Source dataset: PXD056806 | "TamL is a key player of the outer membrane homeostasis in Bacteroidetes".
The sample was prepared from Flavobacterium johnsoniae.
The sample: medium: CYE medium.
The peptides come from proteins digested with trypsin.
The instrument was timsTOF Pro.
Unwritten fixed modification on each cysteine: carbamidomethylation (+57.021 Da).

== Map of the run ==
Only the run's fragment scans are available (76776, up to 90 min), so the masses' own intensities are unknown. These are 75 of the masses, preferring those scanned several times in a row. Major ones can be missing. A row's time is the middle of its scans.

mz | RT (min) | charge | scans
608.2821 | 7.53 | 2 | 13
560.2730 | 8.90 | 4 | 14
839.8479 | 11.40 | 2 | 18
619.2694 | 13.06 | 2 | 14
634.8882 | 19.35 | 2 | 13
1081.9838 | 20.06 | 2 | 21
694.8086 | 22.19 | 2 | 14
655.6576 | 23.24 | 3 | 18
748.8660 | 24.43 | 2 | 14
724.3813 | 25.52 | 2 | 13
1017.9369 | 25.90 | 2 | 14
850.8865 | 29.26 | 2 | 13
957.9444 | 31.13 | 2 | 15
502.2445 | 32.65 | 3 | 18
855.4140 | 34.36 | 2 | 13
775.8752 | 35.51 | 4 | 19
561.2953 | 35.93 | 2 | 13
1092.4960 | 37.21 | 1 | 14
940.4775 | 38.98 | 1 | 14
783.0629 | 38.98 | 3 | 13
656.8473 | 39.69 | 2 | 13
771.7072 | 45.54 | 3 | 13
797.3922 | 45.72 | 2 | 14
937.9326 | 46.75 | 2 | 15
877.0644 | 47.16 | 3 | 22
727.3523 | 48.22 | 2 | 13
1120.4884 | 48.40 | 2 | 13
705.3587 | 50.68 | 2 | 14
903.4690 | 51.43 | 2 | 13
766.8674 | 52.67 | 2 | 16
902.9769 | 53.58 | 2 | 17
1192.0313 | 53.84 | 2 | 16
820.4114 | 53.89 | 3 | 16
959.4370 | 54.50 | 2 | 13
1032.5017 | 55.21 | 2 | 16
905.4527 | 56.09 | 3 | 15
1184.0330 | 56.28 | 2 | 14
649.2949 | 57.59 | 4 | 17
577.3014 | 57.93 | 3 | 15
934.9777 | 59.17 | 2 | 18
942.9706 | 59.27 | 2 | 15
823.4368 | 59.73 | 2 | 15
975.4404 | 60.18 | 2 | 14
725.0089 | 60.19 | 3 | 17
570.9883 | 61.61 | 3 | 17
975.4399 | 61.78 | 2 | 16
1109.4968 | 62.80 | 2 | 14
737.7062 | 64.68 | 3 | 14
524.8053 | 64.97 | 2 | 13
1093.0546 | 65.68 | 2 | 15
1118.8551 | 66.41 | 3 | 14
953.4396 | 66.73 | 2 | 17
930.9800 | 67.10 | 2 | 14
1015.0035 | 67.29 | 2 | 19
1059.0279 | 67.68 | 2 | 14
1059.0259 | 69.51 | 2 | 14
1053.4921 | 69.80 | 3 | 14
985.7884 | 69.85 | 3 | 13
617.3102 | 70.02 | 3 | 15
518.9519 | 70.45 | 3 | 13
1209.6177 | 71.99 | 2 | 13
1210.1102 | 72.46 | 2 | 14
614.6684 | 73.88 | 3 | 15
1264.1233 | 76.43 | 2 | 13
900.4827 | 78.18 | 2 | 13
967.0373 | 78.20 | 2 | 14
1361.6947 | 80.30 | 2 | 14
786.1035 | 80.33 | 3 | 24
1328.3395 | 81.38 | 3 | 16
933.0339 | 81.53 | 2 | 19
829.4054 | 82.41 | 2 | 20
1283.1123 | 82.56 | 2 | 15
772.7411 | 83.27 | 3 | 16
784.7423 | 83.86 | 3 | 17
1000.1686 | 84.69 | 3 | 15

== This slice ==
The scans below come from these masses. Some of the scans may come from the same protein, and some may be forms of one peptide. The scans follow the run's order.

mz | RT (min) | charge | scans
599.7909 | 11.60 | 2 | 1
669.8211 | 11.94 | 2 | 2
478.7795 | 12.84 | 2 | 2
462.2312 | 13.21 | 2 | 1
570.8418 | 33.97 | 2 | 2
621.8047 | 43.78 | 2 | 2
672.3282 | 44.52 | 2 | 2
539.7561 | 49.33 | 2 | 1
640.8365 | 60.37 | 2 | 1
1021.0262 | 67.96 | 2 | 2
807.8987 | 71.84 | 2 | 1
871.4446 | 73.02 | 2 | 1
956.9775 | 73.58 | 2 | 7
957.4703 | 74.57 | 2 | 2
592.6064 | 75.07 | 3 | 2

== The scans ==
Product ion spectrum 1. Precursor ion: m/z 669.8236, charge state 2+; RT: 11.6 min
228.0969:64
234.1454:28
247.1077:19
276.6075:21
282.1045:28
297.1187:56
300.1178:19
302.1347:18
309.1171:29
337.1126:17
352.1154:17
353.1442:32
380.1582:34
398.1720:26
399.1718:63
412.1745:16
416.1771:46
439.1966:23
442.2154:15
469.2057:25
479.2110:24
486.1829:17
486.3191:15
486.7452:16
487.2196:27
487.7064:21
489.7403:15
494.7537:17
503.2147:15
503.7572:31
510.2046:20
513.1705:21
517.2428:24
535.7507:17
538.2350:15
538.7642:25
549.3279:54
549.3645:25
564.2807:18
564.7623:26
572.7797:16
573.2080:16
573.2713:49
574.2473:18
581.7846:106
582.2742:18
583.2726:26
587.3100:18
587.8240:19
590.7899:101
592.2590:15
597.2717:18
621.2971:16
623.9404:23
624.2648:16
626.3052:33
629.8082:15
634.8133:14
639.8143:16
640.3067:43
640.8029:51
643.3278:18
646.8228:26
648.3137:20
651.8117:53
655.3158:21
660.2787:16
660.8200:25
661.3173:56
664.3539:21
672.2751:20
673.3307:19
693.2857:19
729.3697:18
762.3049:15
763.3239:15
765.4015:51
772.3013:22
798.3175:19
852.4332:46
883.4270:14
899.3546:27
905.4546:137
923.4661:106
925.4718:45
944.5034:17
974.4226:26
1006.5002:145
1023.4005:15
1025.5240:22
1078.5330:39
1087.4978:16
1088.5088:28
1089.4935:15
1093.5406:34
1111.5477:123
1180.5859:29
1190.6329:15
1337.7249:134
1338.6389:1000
Top hit: SAS[-18.0106]STASTDTTLSK
Confidence in the match: 0.50
Alternative assignments: SASST[-18.0106]ASTDTTLSK, probability 0.35
These differ only in where the modification sits.
Fragment matches for the leading candidate:
234.1454	y2 +SK
549.3279	y5 +TTL
664.3539	y6 +D
765.4015	y7 +T
852.4332	y8 +S
923.4661	y9 +A
1111.5477	y11 +ST
1180.5859	y12 +S[-18.0106]
590.7899	y12++
626.3052	y13++ +A
228.0969	b3 +SAS[-18.0106]
416.1771	b5 +ST
487.2196	b6 +A
574.2473	b7 +S
905.4546	y9-H2O
1006.5002	y10-H2O
503.7572	y10-H2O++
1093.5406	y11-H2O
581.7846	y12-H2O++
582.2742	y12-NH3++
297.1187	b4-H2O
398.1720	b5-H2O
469.2057	b6-H2O
772.3013	b9-H2O
974.4226	b11-H2O
1087.4978	b12-H2O
660.8200	precursor-H2O++
661.3173	precursor-NH3++
1338.6389	precursor

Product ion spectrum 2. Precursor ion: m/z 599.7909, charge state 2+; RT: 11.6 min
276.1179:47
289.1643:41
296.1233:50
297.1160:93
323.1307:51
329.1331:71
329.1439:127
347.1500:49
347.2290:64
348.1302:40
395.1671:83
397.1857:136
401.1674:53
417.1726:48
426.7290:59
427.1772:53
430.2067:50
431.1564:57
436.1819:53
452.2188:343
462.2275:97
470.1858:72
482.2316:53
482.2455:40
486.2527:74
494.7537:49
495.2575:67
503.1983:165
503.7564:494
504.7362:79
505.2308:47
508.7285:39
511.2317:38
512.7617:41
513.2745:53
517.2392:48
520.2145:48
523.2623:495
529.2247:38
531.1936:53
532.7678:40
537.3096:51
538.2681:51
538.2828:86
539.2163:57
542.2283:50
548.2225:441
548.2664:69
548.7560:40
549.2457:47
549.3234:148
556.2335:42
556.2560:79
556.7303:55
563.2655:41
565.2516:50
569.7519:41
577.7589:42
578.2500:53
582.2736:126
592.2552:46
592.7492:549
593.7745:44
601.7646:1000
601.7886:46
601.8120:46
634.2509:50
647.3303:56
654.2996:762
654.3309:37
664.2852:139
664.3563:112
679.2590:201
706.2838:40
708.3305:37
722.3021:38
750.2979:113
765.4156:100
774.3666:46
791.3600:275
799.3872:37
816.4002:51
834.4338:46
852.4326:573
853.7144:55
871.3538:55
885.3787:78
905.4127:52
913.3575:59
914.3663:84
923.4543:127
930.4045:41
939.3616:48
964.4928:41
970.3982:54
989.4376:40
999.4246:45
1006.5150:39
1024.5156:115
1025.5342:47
Top hit: SSTASTDTTLSK
Confidence in the match: 0.99
Fragment matches:
347.2290	y3 +LSK
549.3234	y5 +TT
664.3563	y6 +D
852.4326	y8 +ST
1024.5156	y10 +TA
512.7617	y10++
276.1179	b3 +SST
647.3303	y6-NH3
1006.5150	y10-H2O
503.7564	y10-H2O++
329.1439	b4-H2O

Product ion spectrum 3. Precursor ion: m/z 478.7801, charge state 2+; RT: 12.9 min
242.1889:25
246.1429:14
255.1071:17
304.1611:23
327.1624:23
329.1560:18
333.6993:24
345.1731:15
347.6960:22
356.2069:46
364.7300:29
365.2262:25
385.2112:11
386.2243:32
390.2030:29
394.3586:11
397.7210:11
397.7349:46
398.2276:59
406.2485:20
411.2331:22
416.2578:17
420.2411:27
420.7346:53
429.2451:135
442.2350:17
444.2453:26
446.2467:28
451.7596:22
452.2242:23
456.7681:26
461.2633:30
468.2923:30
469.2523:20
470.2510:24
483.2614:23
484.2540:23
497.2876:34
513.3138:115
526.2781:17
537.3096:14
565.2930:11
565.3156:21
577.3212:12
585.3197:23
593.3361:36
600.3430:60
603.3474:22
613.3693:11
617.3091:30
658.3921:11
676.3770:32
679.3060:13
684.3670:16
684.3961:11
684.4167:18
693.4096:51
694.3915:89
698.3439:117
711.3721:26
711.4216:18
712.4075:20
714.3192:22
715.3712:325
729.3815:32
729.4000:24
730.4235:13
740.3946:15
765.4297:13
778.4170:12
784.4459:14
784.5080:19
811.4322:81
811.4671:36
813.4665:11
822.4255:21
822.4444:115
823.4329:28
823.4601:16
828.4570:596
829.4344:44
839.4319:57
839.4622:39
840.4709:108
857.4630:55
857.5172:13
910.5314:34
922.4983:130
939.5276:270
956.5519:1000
Top hit: KLDRPTQV
Confidence in the match: 0.99
Fragment matches:
246.1429	y2 +QV
444.2453	y4 +PT
600.3430	y5 +R
715.3712	y6 +D
828.4570	y7 +L
242.1889	b2 +KL
513.3138	b4 +DR
711.4216	b6 +PT
356.2069	b6++
839.4622	b7 +Q
420.2411	b7++
698.3439	y6-NH3
811.4322	y7-NH3
593.3361	b5-NH3
693.4096	b6-H2O
694.3915	b6-NH3
347.6960	b6-NH3++
822.4444	b7-NH3
411.2331	b7-H2O++
956.5519	precursor

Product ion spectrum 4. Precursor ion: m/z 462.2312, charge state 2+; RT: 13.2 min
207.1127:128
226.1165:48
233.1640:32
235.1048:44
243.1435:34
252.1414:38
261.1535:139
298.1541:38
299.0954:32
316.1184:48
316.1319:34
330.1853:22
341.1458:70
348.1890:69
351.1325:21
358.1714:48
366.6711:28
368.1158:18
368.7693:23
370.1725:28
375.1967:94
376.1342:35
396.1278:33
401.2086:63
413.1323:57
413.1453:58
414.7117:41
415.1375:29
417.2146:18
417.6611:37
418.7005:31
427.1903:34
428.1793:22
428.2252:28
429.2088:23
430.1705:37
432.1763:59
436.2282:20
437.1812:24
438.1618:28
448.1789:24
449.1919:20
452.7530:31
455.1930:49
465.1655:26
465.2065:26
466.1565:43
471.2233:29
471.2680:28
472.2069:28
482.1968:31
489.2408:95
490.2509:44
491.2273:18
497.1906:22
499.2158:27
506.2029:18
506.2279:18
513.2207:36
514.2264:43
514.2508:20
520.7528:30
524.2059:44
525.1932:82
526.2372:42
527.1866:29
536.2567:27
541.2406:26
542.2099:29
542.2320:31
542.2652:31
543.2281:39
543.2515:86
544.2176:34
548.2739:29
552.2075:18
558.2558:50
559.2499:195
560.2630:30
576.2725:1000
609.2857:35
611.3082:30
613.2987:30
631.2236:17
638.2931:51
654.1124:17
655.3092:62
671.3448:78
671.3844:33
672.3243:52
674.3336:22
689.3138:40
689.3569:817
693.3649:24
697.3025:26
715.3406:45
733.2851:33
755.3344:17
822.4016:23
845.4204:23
Top hit: SFISNNNK
Confidence in the match: 0.99
Fragment matches:
261.1535	y2 +NK
375.1967	y3 +N
489.2408	y4 +N
576.2725	y5 +S
689.3569	y6 +I
235.1048	b2 +SF
348.1890	b3 +I
243.1435	y2-H2O
358.1714	y3-NH3
472.2069	y4-NH3
558.2558	y5-H2O
559.2499	y5-NH3
671.3448	y6-H2O
672.3243	y6-NH3
330.1853	b3-H2O
417.2146	b4-H2O
207.1127	a2
429.2088	internal-ISNN

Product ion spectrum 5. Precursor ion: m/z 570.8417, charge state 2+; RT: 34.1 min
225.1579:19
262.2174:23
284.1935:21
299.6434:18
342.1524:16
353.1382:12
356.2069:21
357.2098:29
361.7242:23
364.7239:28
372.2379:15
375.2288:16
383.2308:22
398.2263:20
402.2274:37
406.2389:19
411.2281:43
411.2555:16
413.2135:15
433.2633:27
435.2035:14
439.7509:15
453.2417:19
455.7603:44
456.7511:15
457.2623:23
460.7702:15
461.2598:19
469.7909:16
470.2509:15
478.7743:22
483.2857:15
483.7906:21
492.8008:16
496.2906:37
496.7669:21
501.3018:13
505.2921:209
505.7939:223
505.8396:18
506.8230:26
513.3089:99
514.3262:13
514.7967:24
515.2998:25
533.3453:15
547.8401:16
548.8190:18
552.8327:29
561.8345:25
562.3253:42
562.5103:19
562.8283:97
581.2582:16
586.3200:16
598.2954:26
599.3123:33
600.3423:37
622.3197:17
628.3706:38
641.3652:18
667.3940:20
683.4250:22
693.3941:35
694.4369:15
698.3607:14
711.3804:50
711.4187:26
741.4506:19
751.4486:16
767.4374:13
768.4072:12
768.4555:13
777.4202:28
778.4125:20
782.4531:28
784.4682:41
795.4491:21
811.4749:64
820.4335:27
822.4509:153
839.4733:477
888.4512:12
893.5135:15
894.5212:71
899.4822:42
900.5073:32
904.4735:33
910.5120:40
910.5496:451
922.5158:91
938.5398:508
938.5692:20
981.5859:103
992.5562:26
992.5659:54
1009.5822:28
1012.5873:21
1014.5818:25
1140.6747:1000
Compared with scan 3, the neutral mass is about 184.12 Da heavier. Shared peaks include scan 3's b4, b6, b6++ and b7. Moved by the same mass: that scan's y4 to 628.3706 (y6 here), y5 to 784.4682 (y7 here), y6 to 899.4822 (y8 here), y7 to 1012.5873 (y9 here).
Top hit: KLDRPTQVAL
Confidence in the match: 0.80
Alternative assignments: KLDRPTQVAI, probability 0.20
Leucine and isoleucine cannot be told apart here.
Fragment matches for the leading candidate:
628.3706	y6
784.4682	y7 +R
899.4822	y8 +D
1012.5873	y9 +L
357.2098	b3 +KLD
513.3089	b4 +R
711.4187	b6 +PT
356.2069	b6++
839.4733	b7 +Q
938.5398	b8 +V
1009.5822	b9 +A
505.2921	b9++
767.4374	y7-NH3
225.1579	b2-NH3
496.2906	b4-NH3
693.3941	b6-H2O
822.4509	b7-NH3
411.2281	b7-H2O++
460.7702	b8-H2O++
461.2598	b8-NH3++
992.5562	b9-NH3
811.4749	a7
910.5496	a8
981.5859	a9
561.8345	precursor-H2O++
562.3253	precursor-NH3++
1140.6747	precursor
505.7939	b9++ M+1

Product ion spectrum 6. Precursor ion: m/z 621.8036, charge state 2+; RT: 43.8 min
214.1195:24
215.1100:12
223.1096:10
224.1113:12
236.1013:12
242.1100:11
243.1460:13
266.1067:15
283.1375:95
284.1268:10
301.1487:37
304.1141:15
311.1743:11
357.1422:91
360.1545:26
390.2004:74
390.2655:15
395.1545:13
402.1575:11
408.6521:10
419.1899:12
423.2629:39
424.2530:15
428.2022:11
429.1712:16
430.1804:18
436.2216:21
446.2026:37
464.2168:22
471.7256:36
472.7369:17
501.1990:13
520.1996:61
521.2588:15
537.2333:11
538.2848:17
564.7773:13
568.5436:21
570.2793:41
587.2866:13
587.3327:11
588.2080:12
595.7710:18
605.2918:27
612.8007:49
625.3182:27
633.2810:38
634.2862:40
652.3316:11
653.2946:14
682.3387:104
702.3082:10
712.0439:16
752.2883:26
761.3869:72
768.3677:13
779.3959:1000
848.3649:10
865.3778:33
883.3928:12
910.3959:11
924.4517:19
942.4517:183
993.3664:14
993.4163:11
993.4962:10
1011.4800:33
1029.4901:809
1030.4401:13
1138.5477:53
Top hit: NVSYPGSDYIK
Confidence in the match: 0.99
Fragment matches:
423.2629	y3 +YIK
538.2848	y4 +D
625.3182	y5 +S
682.3387	y6 +G
779.3959	y7 +P
390.2004	y7++
942.4517	y8 +Y
471.7256	y8++
1029.4901	y9 +S
564.7773	y10++ +V
214.1195	b2 +NV
301.1487	b3 +S
464.2168	b4 +Y
521.2588	y4-NH3
761.3869	y7-H2O
924.4517	y8-H2O
1011.4800	y9-H2O
283.1375	b3-H2O
284.1268	b3-NH3
446.2026	b4-H2O
436.2216	a4
612.8007	precursor-H2O++
357.1422	internal-PGSD
520.1996	internal-PGSDY

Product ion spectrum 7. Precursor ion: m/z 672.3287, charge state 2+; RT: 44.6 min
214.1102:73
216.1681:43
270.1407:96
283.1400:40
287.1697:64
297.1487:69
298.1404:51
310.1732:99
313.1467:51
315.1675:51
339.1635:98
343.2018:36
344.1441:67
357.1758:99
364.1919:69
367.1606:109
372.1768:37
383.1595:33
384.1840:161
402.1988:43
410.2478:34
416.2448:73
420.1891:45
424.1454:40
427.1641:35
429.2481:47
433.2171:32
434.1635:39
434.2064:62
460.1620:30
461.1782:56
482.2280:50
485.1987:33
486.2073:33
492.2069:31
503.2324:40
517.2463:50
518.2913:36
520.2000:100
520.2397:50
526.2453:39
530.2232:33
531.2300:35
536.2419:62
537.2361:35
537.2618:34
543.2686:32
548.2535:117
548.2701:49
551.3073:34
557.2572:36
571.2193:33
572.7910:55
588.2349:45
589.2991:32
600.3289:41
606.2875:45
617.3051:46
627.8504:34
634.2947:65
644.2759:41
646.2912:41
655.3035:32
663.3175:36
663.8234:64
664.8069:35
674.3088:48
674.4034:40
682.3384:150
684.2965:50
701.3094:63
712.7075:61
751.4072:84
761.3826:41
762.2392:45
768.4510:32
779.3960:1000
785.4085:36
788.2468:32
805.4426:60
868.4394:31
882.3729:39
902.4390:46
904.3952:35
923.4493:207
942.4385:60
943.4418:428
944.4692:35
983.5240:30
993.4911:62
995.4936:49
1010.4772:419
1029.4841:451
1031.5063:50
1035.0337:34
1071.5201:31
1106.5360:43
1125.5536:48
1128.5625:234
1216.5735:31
Compared with scan 6, the neutral mass is about 101.05 Da heavier. Recurring here: scan 6's y6, y7, y8 and y9. Shifted by that mass: scan 6's b2 to 315.1675 (b3 here), b3 to 402.1988 (b4 here).
Top hit: TNVSYPGSDYIK
Confidence in the match: 0.85
Fragment matches:
682.3384	y6
779.3960	y7 +P
942.4385	y8 +Y
1029.4841	y9 +S
1128.5625	y10 +V
315.1675	b3 +TNV
402.1988	b4 +S
761.3826	y7-H2O
298.1404	b3-NH3
384.1840	b4-H2O
287.1697	a3
663.3175	precursor-H2O++
663.8234	precursor-NH3++

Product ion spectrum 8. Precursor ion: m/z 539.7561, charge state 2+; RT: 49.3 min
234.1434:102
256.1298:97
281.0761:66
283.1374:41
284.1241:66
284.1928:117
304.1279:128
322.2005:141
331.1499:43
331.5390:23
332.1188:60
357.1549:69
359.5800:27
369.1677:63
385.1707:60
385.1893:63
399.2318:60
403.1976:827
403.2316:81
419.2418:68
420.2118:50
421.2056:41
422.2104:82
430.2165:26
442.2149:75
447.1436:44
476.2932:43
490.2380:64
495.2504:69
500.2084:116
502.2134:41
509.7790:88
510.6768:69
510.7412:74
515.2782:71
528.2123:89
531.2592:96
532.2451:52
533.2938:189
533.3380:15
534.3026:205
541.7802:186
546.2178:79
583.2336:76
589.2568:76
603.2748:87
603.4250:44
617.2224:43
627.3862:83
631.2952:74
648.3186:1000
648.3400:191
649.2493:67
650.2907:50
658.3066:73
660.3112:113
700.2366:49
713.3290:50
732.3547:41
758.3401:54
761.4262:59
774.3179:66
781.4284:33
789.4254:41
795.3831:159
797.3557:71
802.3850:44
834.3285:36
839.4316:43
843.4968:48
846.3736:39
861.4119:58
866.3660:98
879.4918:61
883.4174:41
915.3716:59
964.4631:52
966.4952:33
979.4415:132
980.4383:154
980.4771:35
Top hit: VN[-17.0265]SFDLADSK
Confidence in the match: 0.70
Fragment matches:
234.1434	y2 +SK
420.2118	y4 +AD
533.2938	y5 +L
648.3186	y6 +D
795.3831	y7 +F
979.4415	y9 +N[-17.0265]S
284.1241	b3 +VN[-17.0265]S
546.2178	b5 +FD
515.2782	y5-H2O
631.2952	y6-NH3
528.2123	b5-H2O
915.3716	b9-NH3
256.1298	a3
980.4383	y9 M+1

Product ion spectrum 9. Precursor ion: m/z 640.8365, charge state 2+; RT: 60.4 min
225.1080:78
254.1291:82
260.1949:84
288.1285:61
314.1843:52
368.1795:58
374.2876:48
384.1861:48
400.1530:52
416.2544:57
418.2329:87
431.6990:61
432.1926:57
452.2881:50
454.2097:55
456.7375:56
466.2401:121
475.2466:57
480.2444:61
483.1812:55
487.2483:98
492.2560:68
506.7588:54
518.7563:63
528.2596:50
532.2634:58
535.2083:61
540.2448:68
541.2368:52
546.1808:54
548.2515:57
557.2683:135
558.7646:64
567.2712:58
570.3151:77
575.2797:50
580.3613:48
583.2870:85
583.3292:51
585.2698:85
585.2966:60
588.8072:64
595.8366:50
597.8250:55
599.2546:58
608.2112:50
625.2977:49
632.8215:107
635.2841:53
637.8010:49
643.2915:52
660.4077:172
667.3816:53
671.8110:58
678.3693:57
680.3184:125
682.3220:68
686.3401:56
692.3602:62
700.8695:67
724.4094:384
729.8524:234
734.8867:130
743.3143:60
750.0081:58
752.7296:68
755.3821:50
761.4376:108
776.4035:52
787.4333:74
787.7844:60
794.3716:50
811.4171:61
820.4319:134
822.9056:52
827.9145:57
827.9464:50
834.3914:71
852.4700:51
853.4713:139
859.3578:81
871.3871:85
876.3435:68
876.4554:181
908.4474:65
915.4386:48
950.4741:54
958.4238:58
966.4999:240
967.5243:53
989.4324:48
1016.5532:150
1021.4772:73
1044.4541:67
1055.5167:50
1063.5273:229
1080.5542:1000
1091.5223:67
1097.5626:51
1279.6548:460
Top hit: SINNQGM[+15.9949]FILK
Confidence in the match: 0.99
Fragment matches:
260.1949	y2 +LK
667.3816	y5 +M[+15.9949]FI
724.4094	y6 +G
852.4700	y7 +Q
966.4999	y8 +N
1080.5542	y9 +N
557.2683	b5
1021.4772	b9
660.4077	y6-CH4SO
475.2466	y8-NH3++
1016.5532	y9-CH4SO
1063.5273	y9-NH3
532.2634	y9-NH3++
588.8072	y10-NH3++
540.2448	b5-NH3
743.3143	b7-H2O

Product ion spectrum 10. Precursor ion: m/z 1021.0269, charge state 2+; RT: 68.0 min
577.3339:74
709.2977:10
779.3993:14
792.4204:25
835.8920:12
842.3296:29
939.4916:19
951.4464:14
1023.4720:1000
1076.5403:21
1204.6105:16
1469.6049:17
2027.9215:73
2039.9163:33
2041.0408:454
Top hit: KGNWVLTNVSYPGSDYIK
Confidence in the match: 0.45
Fragment matches:
779.3993	y7
2041.0408	precursor

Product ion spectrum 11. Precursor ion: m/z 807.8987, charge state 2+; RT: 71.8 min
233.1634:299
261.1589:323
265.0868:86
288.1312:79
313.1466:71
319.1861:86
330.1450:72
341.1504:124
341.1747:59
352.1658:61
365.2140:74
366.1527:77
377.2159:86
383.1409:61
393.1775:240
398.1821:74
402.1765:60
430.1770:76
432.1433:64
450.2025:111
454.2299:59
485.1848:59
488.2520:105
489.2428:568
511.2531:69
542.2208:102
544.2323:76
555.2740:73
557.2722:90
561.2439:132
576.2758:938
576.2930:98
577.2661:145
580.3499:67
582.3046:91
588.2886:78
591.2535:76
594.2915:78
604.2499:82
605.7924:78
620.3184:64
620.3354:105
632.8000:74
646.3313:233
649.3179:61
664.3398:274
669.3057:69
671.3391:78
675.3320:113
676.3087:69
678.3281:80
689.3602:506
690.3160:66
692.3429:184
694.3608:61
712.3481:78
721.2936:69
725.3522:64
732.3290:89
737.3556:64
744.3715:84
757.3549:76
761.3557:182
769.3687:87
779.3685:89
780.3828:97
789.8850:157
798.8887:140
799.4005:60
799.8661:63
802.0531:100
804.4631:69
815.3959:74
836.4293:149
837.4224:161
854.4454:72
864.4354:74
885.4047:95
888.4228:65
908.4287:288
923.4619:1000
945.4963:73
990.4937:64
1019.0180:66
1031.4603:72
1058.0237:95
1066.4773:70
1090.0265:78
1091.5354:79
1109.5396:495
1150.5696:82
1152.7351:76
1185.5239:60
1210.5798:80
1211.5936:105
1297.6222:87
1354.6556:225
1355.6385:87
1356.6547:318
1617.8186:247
Compared with scan 4, this peptide measures about 691.33 Da heavier. Recurring here: that scan's y4, y5 and y6.
Top hit: FIGSTWSFISNNNK
Confidence in the match: 0.99
Fragment matches:
489.2428	y4
576.2758	y5 +S
689.3602	y6 +I
836.4293	y7 +F
923.4619	y8 +S
1109.5396	y9 +W
555.2740	y9++
1210.5798	y10 +T
605.7924	y10++
1297.6222	y11 +S
649.3179	y11++
261.1589	b2 +FI
692.3429	b6
779.3685	b7 +S
1354.6556	b12
1091.5354	y9-H2O
669.3057	y12-NH3++
488.2520	b5-H2O
908.4287	b8-H2O
233.1634	a2
1211.5936	y10 M+1

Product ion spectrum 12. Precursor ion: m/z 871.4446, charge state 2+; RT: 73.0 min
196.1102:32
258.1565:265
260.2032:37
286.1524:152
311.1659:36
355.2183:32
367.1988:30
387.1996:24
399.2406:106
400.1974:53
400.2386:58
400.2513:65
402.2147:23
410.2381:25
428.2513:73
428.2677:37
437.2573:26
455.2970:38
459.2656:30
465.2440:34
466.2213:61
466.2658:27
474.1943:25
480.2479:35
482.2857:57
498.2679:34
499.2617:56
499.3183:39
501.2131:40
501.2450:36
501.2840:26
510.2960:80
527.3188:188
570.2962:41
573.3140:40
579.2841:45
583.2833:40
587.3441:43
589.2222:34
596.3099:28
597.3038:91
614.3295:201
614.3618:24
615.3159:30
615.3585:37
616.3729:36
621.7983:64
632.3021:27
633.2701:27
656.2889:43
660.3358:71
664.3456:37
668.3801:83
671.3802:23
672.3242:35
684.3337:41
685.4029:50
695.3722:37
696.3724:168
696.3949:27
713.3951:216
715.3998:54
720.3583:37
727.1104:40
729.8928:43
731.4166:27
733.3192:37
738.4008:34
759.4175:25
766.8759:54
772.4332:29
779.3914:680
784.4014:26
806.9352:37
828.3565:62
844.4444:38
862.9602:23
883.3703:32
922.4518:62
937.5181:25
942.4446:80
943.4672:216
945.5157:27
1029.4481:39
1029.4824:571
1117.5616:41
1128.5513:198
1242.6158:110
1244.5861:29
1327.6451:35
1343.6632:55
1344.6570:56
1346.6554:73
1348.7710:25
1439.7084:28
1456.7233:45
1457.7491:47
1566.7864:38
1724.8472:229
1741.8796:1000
Against scan 7, the neutral mass is about 398.23 Da heavier. Recurring here: scan 7's y7, y8, y9 and y10. Moved by the same mass: that scan's b3 to 713.3951 (b6 here).
Top hit: WVLTNVSYPGSDYIK
Confidence in the match: 0.98
Fragment matches:
779.3914	y7
942.4446	y8 +Y
1029.4824	y9 +S
1128.5513	y10 +V
1242.6158	y11 +N
621.7983	y11++
1343.6632	y12 +T
672.3242	y12++
1456.7233	y13 +L
286.1524	b2 +WV
399.2406	b3 +L
614.3295	b5 +TN
713.3951	b6 +V
1117.5616	b10
1439.7084	y13-NH3
720.3583	y13-NH3++
596.3099	b5-H2O
597.3038	b5-NH3
695.3722	b6-H2O
696.3724	b6-NH3
258.1565	a2
685.4029	a6
1741.8796	precursor
428.2513	internal-VLTN
1344.6570	y12 M+1

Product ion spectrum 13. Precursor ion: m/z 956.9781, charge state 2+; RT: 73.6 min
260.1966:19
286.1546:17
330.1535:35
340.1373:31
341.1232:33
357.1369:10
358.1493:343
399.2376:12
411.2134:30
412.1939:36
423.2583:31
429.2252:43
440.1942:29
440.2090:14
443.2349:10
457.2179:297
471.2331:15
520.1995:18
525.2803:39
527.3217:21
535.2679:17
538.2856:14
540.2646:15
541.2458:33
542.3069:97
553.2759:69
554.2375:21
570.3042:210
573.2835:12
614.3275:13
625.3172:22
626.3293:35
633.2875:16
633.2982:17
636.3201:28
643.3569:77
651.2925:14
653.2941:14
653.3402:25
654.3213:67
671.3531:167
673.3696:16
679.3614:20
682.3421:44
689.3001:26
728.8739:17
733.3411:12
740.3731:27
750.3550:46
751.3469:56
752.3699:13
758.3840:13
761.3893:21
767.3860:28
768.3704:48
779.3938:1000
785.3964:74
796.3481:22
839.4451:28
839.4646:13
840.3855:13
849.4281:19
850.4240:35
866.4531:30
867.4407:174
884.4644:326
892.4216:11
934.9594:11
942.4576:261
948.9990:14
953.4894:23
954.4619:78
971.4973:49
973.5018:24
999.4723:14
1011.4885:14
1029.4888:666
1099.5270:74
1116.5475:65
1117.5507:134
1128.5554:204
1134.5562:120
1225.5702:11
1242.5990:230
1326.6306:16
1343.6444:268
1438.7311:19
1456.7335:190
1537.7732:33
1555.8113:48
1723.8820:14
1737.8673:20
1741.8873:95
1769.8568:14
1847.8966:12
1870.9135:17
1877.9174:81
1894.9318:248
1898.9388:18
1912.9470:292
Compared with scan 12, this peptide measures about 171.07 Da heavier. Recurring here: scan 12's y7, y8, y9, y10, y11, y12 and y13. Moved by the same mass: that scan's b2 to 457.2179 (b4 here), b3 to 570.3042 (b5 here), b5 to 785.3964 (b7 here), b6 to 884.4644 (b8 here).
Top hit: GNWVLTNVSYPGSDYIK
Confidence in the match: 0.99
Fragment matches:
260.1966	y2 +IK
423.2583	y3 +Y
538.2856	y4 +D
625.3172	y5 +S
682.3421	y6 +G
779.3938	y7 +P
942.4576	y8 +Y
1029.4888	y9 +S
1128.5554	y10 +V
1242.5990	y11 +N
1343.6444	y12 +T
1456.7335	y13 +L
728.8739	y13++
1555.8113	y14 +V
1741.8873	y15 +W
358.1493	b3 +GNW
457.2179	b4 +V
570.3042	b5 +L
671.3531	b6 +T
785.3964	b7 +N
884.4644	b8 +V
971.4973	b9 +S
1134.5562	b10 +Y
761.3893	y7-H2O
1011.4885	y9-H2O
1225.5702	y11-NH3
1326.6306	y12-NH3
1438.7311	y13-H2O
1537.7732	y14-H2O
1723.8820	y15-H2O
340.1373	b3-H2O
341.1232	b3-NH3
440.1942	b4-NH3
553.2759	b5-NH3
653.3402	b6-H2O
654.3213	b6-NH3
767.3860	b7-H2O
768.3704	b7-NH3
866.4531	b8-H2O
867.4407	b8-NH3
953.4894	b9-H2O
954.4619	b9-NH3
1116.5475	b10-H2O
330.1535	a3
429.2252	a4
542.3069	a5
643.3569	a6
1912.9470	precursor
286.1546	internal-WV
399.2376	internal-WVL
633.2875	internal-PGSDYI

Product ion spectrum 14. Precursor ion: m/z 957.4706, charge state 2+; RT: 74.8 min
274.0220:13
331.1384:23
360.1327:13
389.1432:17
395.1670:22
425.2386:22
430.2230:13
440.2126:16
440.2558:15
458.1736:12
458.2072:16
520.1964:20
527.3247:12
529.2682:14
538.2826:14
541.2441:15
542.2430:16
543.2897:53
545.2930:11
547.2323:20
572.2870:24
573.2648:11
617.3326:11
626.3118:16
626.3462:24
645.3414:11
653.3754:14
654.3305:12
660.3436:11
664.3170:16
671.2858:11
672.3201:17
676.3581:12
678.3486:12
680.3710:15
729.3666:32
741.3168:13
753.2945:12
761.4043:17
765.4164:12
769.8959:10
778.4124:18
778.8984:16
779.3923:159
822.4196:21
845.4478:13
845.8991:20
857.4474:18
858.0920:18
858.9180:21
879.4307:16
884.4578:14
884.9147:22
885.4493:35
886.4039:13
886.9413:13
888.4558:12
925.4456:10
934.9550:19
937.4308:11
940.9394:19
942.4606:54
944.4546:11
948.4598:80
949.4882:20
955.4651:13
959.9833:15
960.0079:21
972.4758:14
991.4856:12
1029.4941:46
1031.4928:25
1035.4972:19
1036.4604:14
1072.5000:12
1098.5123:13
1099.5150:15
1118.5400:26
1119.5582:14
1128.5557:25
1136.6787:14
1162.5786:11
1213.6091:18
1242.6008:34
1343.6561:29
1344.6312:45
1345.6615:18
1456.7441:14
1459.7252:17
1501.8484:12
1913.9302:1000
Compared with scan 13, this peptide measures about 0.98 Da heavier. The peaks in common include that scan's y4, y7, y8, y9, y10, y11, y12 and y13. Shifted by that mass: scan 13's b4 to 458.2072, b8 to 885.4493, b9 to 972.4758.
Top hit: GN[+0.9840]WVLTNVSYPGSDYIK
Confidence in the match: 0.90
Fragment matches:
538.2826	y4
779.3923	y7 +PGS
942.4606	y8 +Y
1029.4941	y9 +S
1128.5557	y10 +V
1242.6008	y11 +N
1343.6561	y12 +T
672.3201	y12++
1456.7441	y13 +L
778.4124	y14++ +V
458.2072	b4
885.4493	b8
972.4758	b9 +S
664.3170	y6-H2O
925.4456	y8-NH3
769.8959	y14-NH3++
654.3305	b6-H2O
955.4651	b9-NH3
331.1384	a3
948.4598	precursor-H2O++
1913.9302	precursor

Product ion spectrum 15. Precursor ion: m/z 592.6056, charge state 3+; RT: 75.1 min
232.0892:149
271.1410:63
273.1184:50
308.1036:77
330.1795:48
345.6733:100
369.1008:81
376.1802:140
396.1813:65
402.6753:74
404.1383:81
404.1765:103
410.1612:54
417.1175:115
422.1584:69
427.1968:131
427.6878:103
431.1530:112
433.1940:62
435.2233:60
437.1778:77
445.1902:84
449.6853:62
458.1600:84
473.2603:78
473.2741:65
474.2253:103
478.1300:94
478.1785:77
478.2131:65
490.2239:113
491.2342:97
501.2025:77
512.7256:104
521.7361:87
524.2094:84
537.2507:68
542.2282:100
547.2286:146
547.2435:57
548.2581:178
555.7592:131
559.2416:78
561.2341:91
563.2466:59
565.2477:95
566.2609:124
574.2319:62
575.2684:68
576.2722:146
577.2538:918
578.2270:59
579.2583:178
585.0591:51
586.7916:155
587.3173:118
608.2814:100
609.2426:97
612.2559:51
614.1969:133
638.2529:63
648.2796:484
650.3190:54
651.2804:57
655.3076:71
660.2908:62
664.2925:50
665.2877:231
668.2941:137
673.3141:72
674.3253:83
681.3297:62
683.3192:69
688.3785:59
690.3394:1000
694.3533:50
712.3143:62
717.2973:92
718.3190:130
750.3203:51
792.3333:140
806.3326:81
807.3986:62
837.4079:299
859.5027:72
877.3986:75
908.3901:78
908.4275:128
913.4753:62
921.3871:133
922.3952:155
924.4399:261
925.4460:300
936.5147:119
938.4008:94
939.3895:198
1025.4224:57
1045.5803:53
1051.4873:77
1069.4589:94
Top hit: CFIGSTWSFISNNN[+0.9840]K
Confidence in the match: 0.60
Alternative assignments: CFIGSTWSFISNN[+0.9840]NK, probability 0.35; CFIGSTWSFISN[+0.9840]NNK, probability 0.05
These differ only in where the modification sits.
Fragment matches for the leading candidate:
376.1802	y3 +NN[+0.9840]K
490.2239	y4 +N
577.2538	y5 +S
690.3394	y6 +I
345.6733	y6++
837.4079	y7 +F
924.4399	y8 +S
555.7592	y9++ +W
308.1036	b2 +CF
478.2131	b4 +IG
565.2477	b5 +S
939.3895	b8 +TWS
559.2416	y5-H2O
673.3141	y6-NH3
547.2435	y9-NH3++
547.2286	b5-H2O
648.2796	b6-H2O
921.3871	b8-H2O
537.2507	a5
431.1530	internal-SNNN[+0.9840]
435.2233	internal-SFIS
922.3952	b8-H2O M+1
925.4460	y8 M+1

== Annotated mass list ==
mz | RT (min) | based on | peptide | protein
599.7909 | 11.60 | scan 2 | SSTASTDTTLSK | Lipocalin-like domain-containing protein (A0A1M5KWN4)
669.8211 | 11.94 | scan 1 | SAS[-18.0106]STASTDTTLSK (site uncertain) | Lipocalin-like domain-containing protein (A0A1M5KWN4)
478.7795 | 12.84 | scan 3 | KLDRPTQV | Lipocalin-like domain-containing protein (A0A1M5KWN4)
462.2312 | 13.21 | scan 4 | SFISNNNK | Lipocalin-like domain-containing protein (A0A1M5KWN4)
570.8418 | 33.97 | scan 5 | KLDRPTQVAL (I or L uncertain) | Lipocalin-like domain-containing protein (A0A1M5KWN4)
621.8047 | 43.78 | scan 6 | NVSYPGSDYIK | Lipocalin-like domain-containing protein (A0A1M5KWN4)
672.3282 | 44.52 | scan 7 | TNVSYPGSDYIK | Lipocalin-like domain-containing protein (A0A1M5KWN4)
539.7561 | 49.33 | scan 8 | VN[-17.0265]SFDLADSK (uncertain) | Lipocalin-like domain-containing protein (A0A1M5KWN4), if the peptide is right
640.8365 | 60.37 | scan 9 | SINNQGM[+15.9949]FILK | Lipocalin-like domain-containing protein (A0A1M5KWN4)
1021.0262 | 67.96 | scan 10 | KGNWVLTNVSYPGSDYIK (only a guess) | Lipocalin-like domain-containing protein (A0A1M5KWN4), if the peptide is right
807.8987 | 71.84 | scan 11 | FIGSTWSFISNNNK | Lipocalin-like domain-containing protein (A0A1M5KWN4)
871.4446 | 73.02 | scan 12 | WVLTNVSYPGSDYIK | Lipocalin-like domain-containing protein (A0A1M5KWN4)
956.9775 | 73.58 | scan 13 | GNWVLTNVSYPGSDYIK | Lipocalin-like domain-containing protein (A0A1M5KWN4)
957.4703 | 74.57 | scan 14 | GN[+0.9840]WVLTNVSYPGSDYIK | Lipocalin-like domain-containing protein (A0A1M5KWN4)
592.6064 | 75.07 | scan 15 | CFIGSTWSFISNNN[+0.9840]K (site uncertain) | Lipocalin-like domain-containing protein (A0A1M5KWN4)

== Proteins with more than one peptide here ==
- Scans 1, 2, 3, 4, 5, 6, 7, 9, 11, 12, 13, 14 and 15: 12 peptides of Lipocalin-like domain-containing protein (SAMN05444388_103242, A0A1M5KWN4). These scans cover residues 19-42, 44-60, 71-85 and 105-115 of its 165 residues. Scans 8 and 10 may belong here too.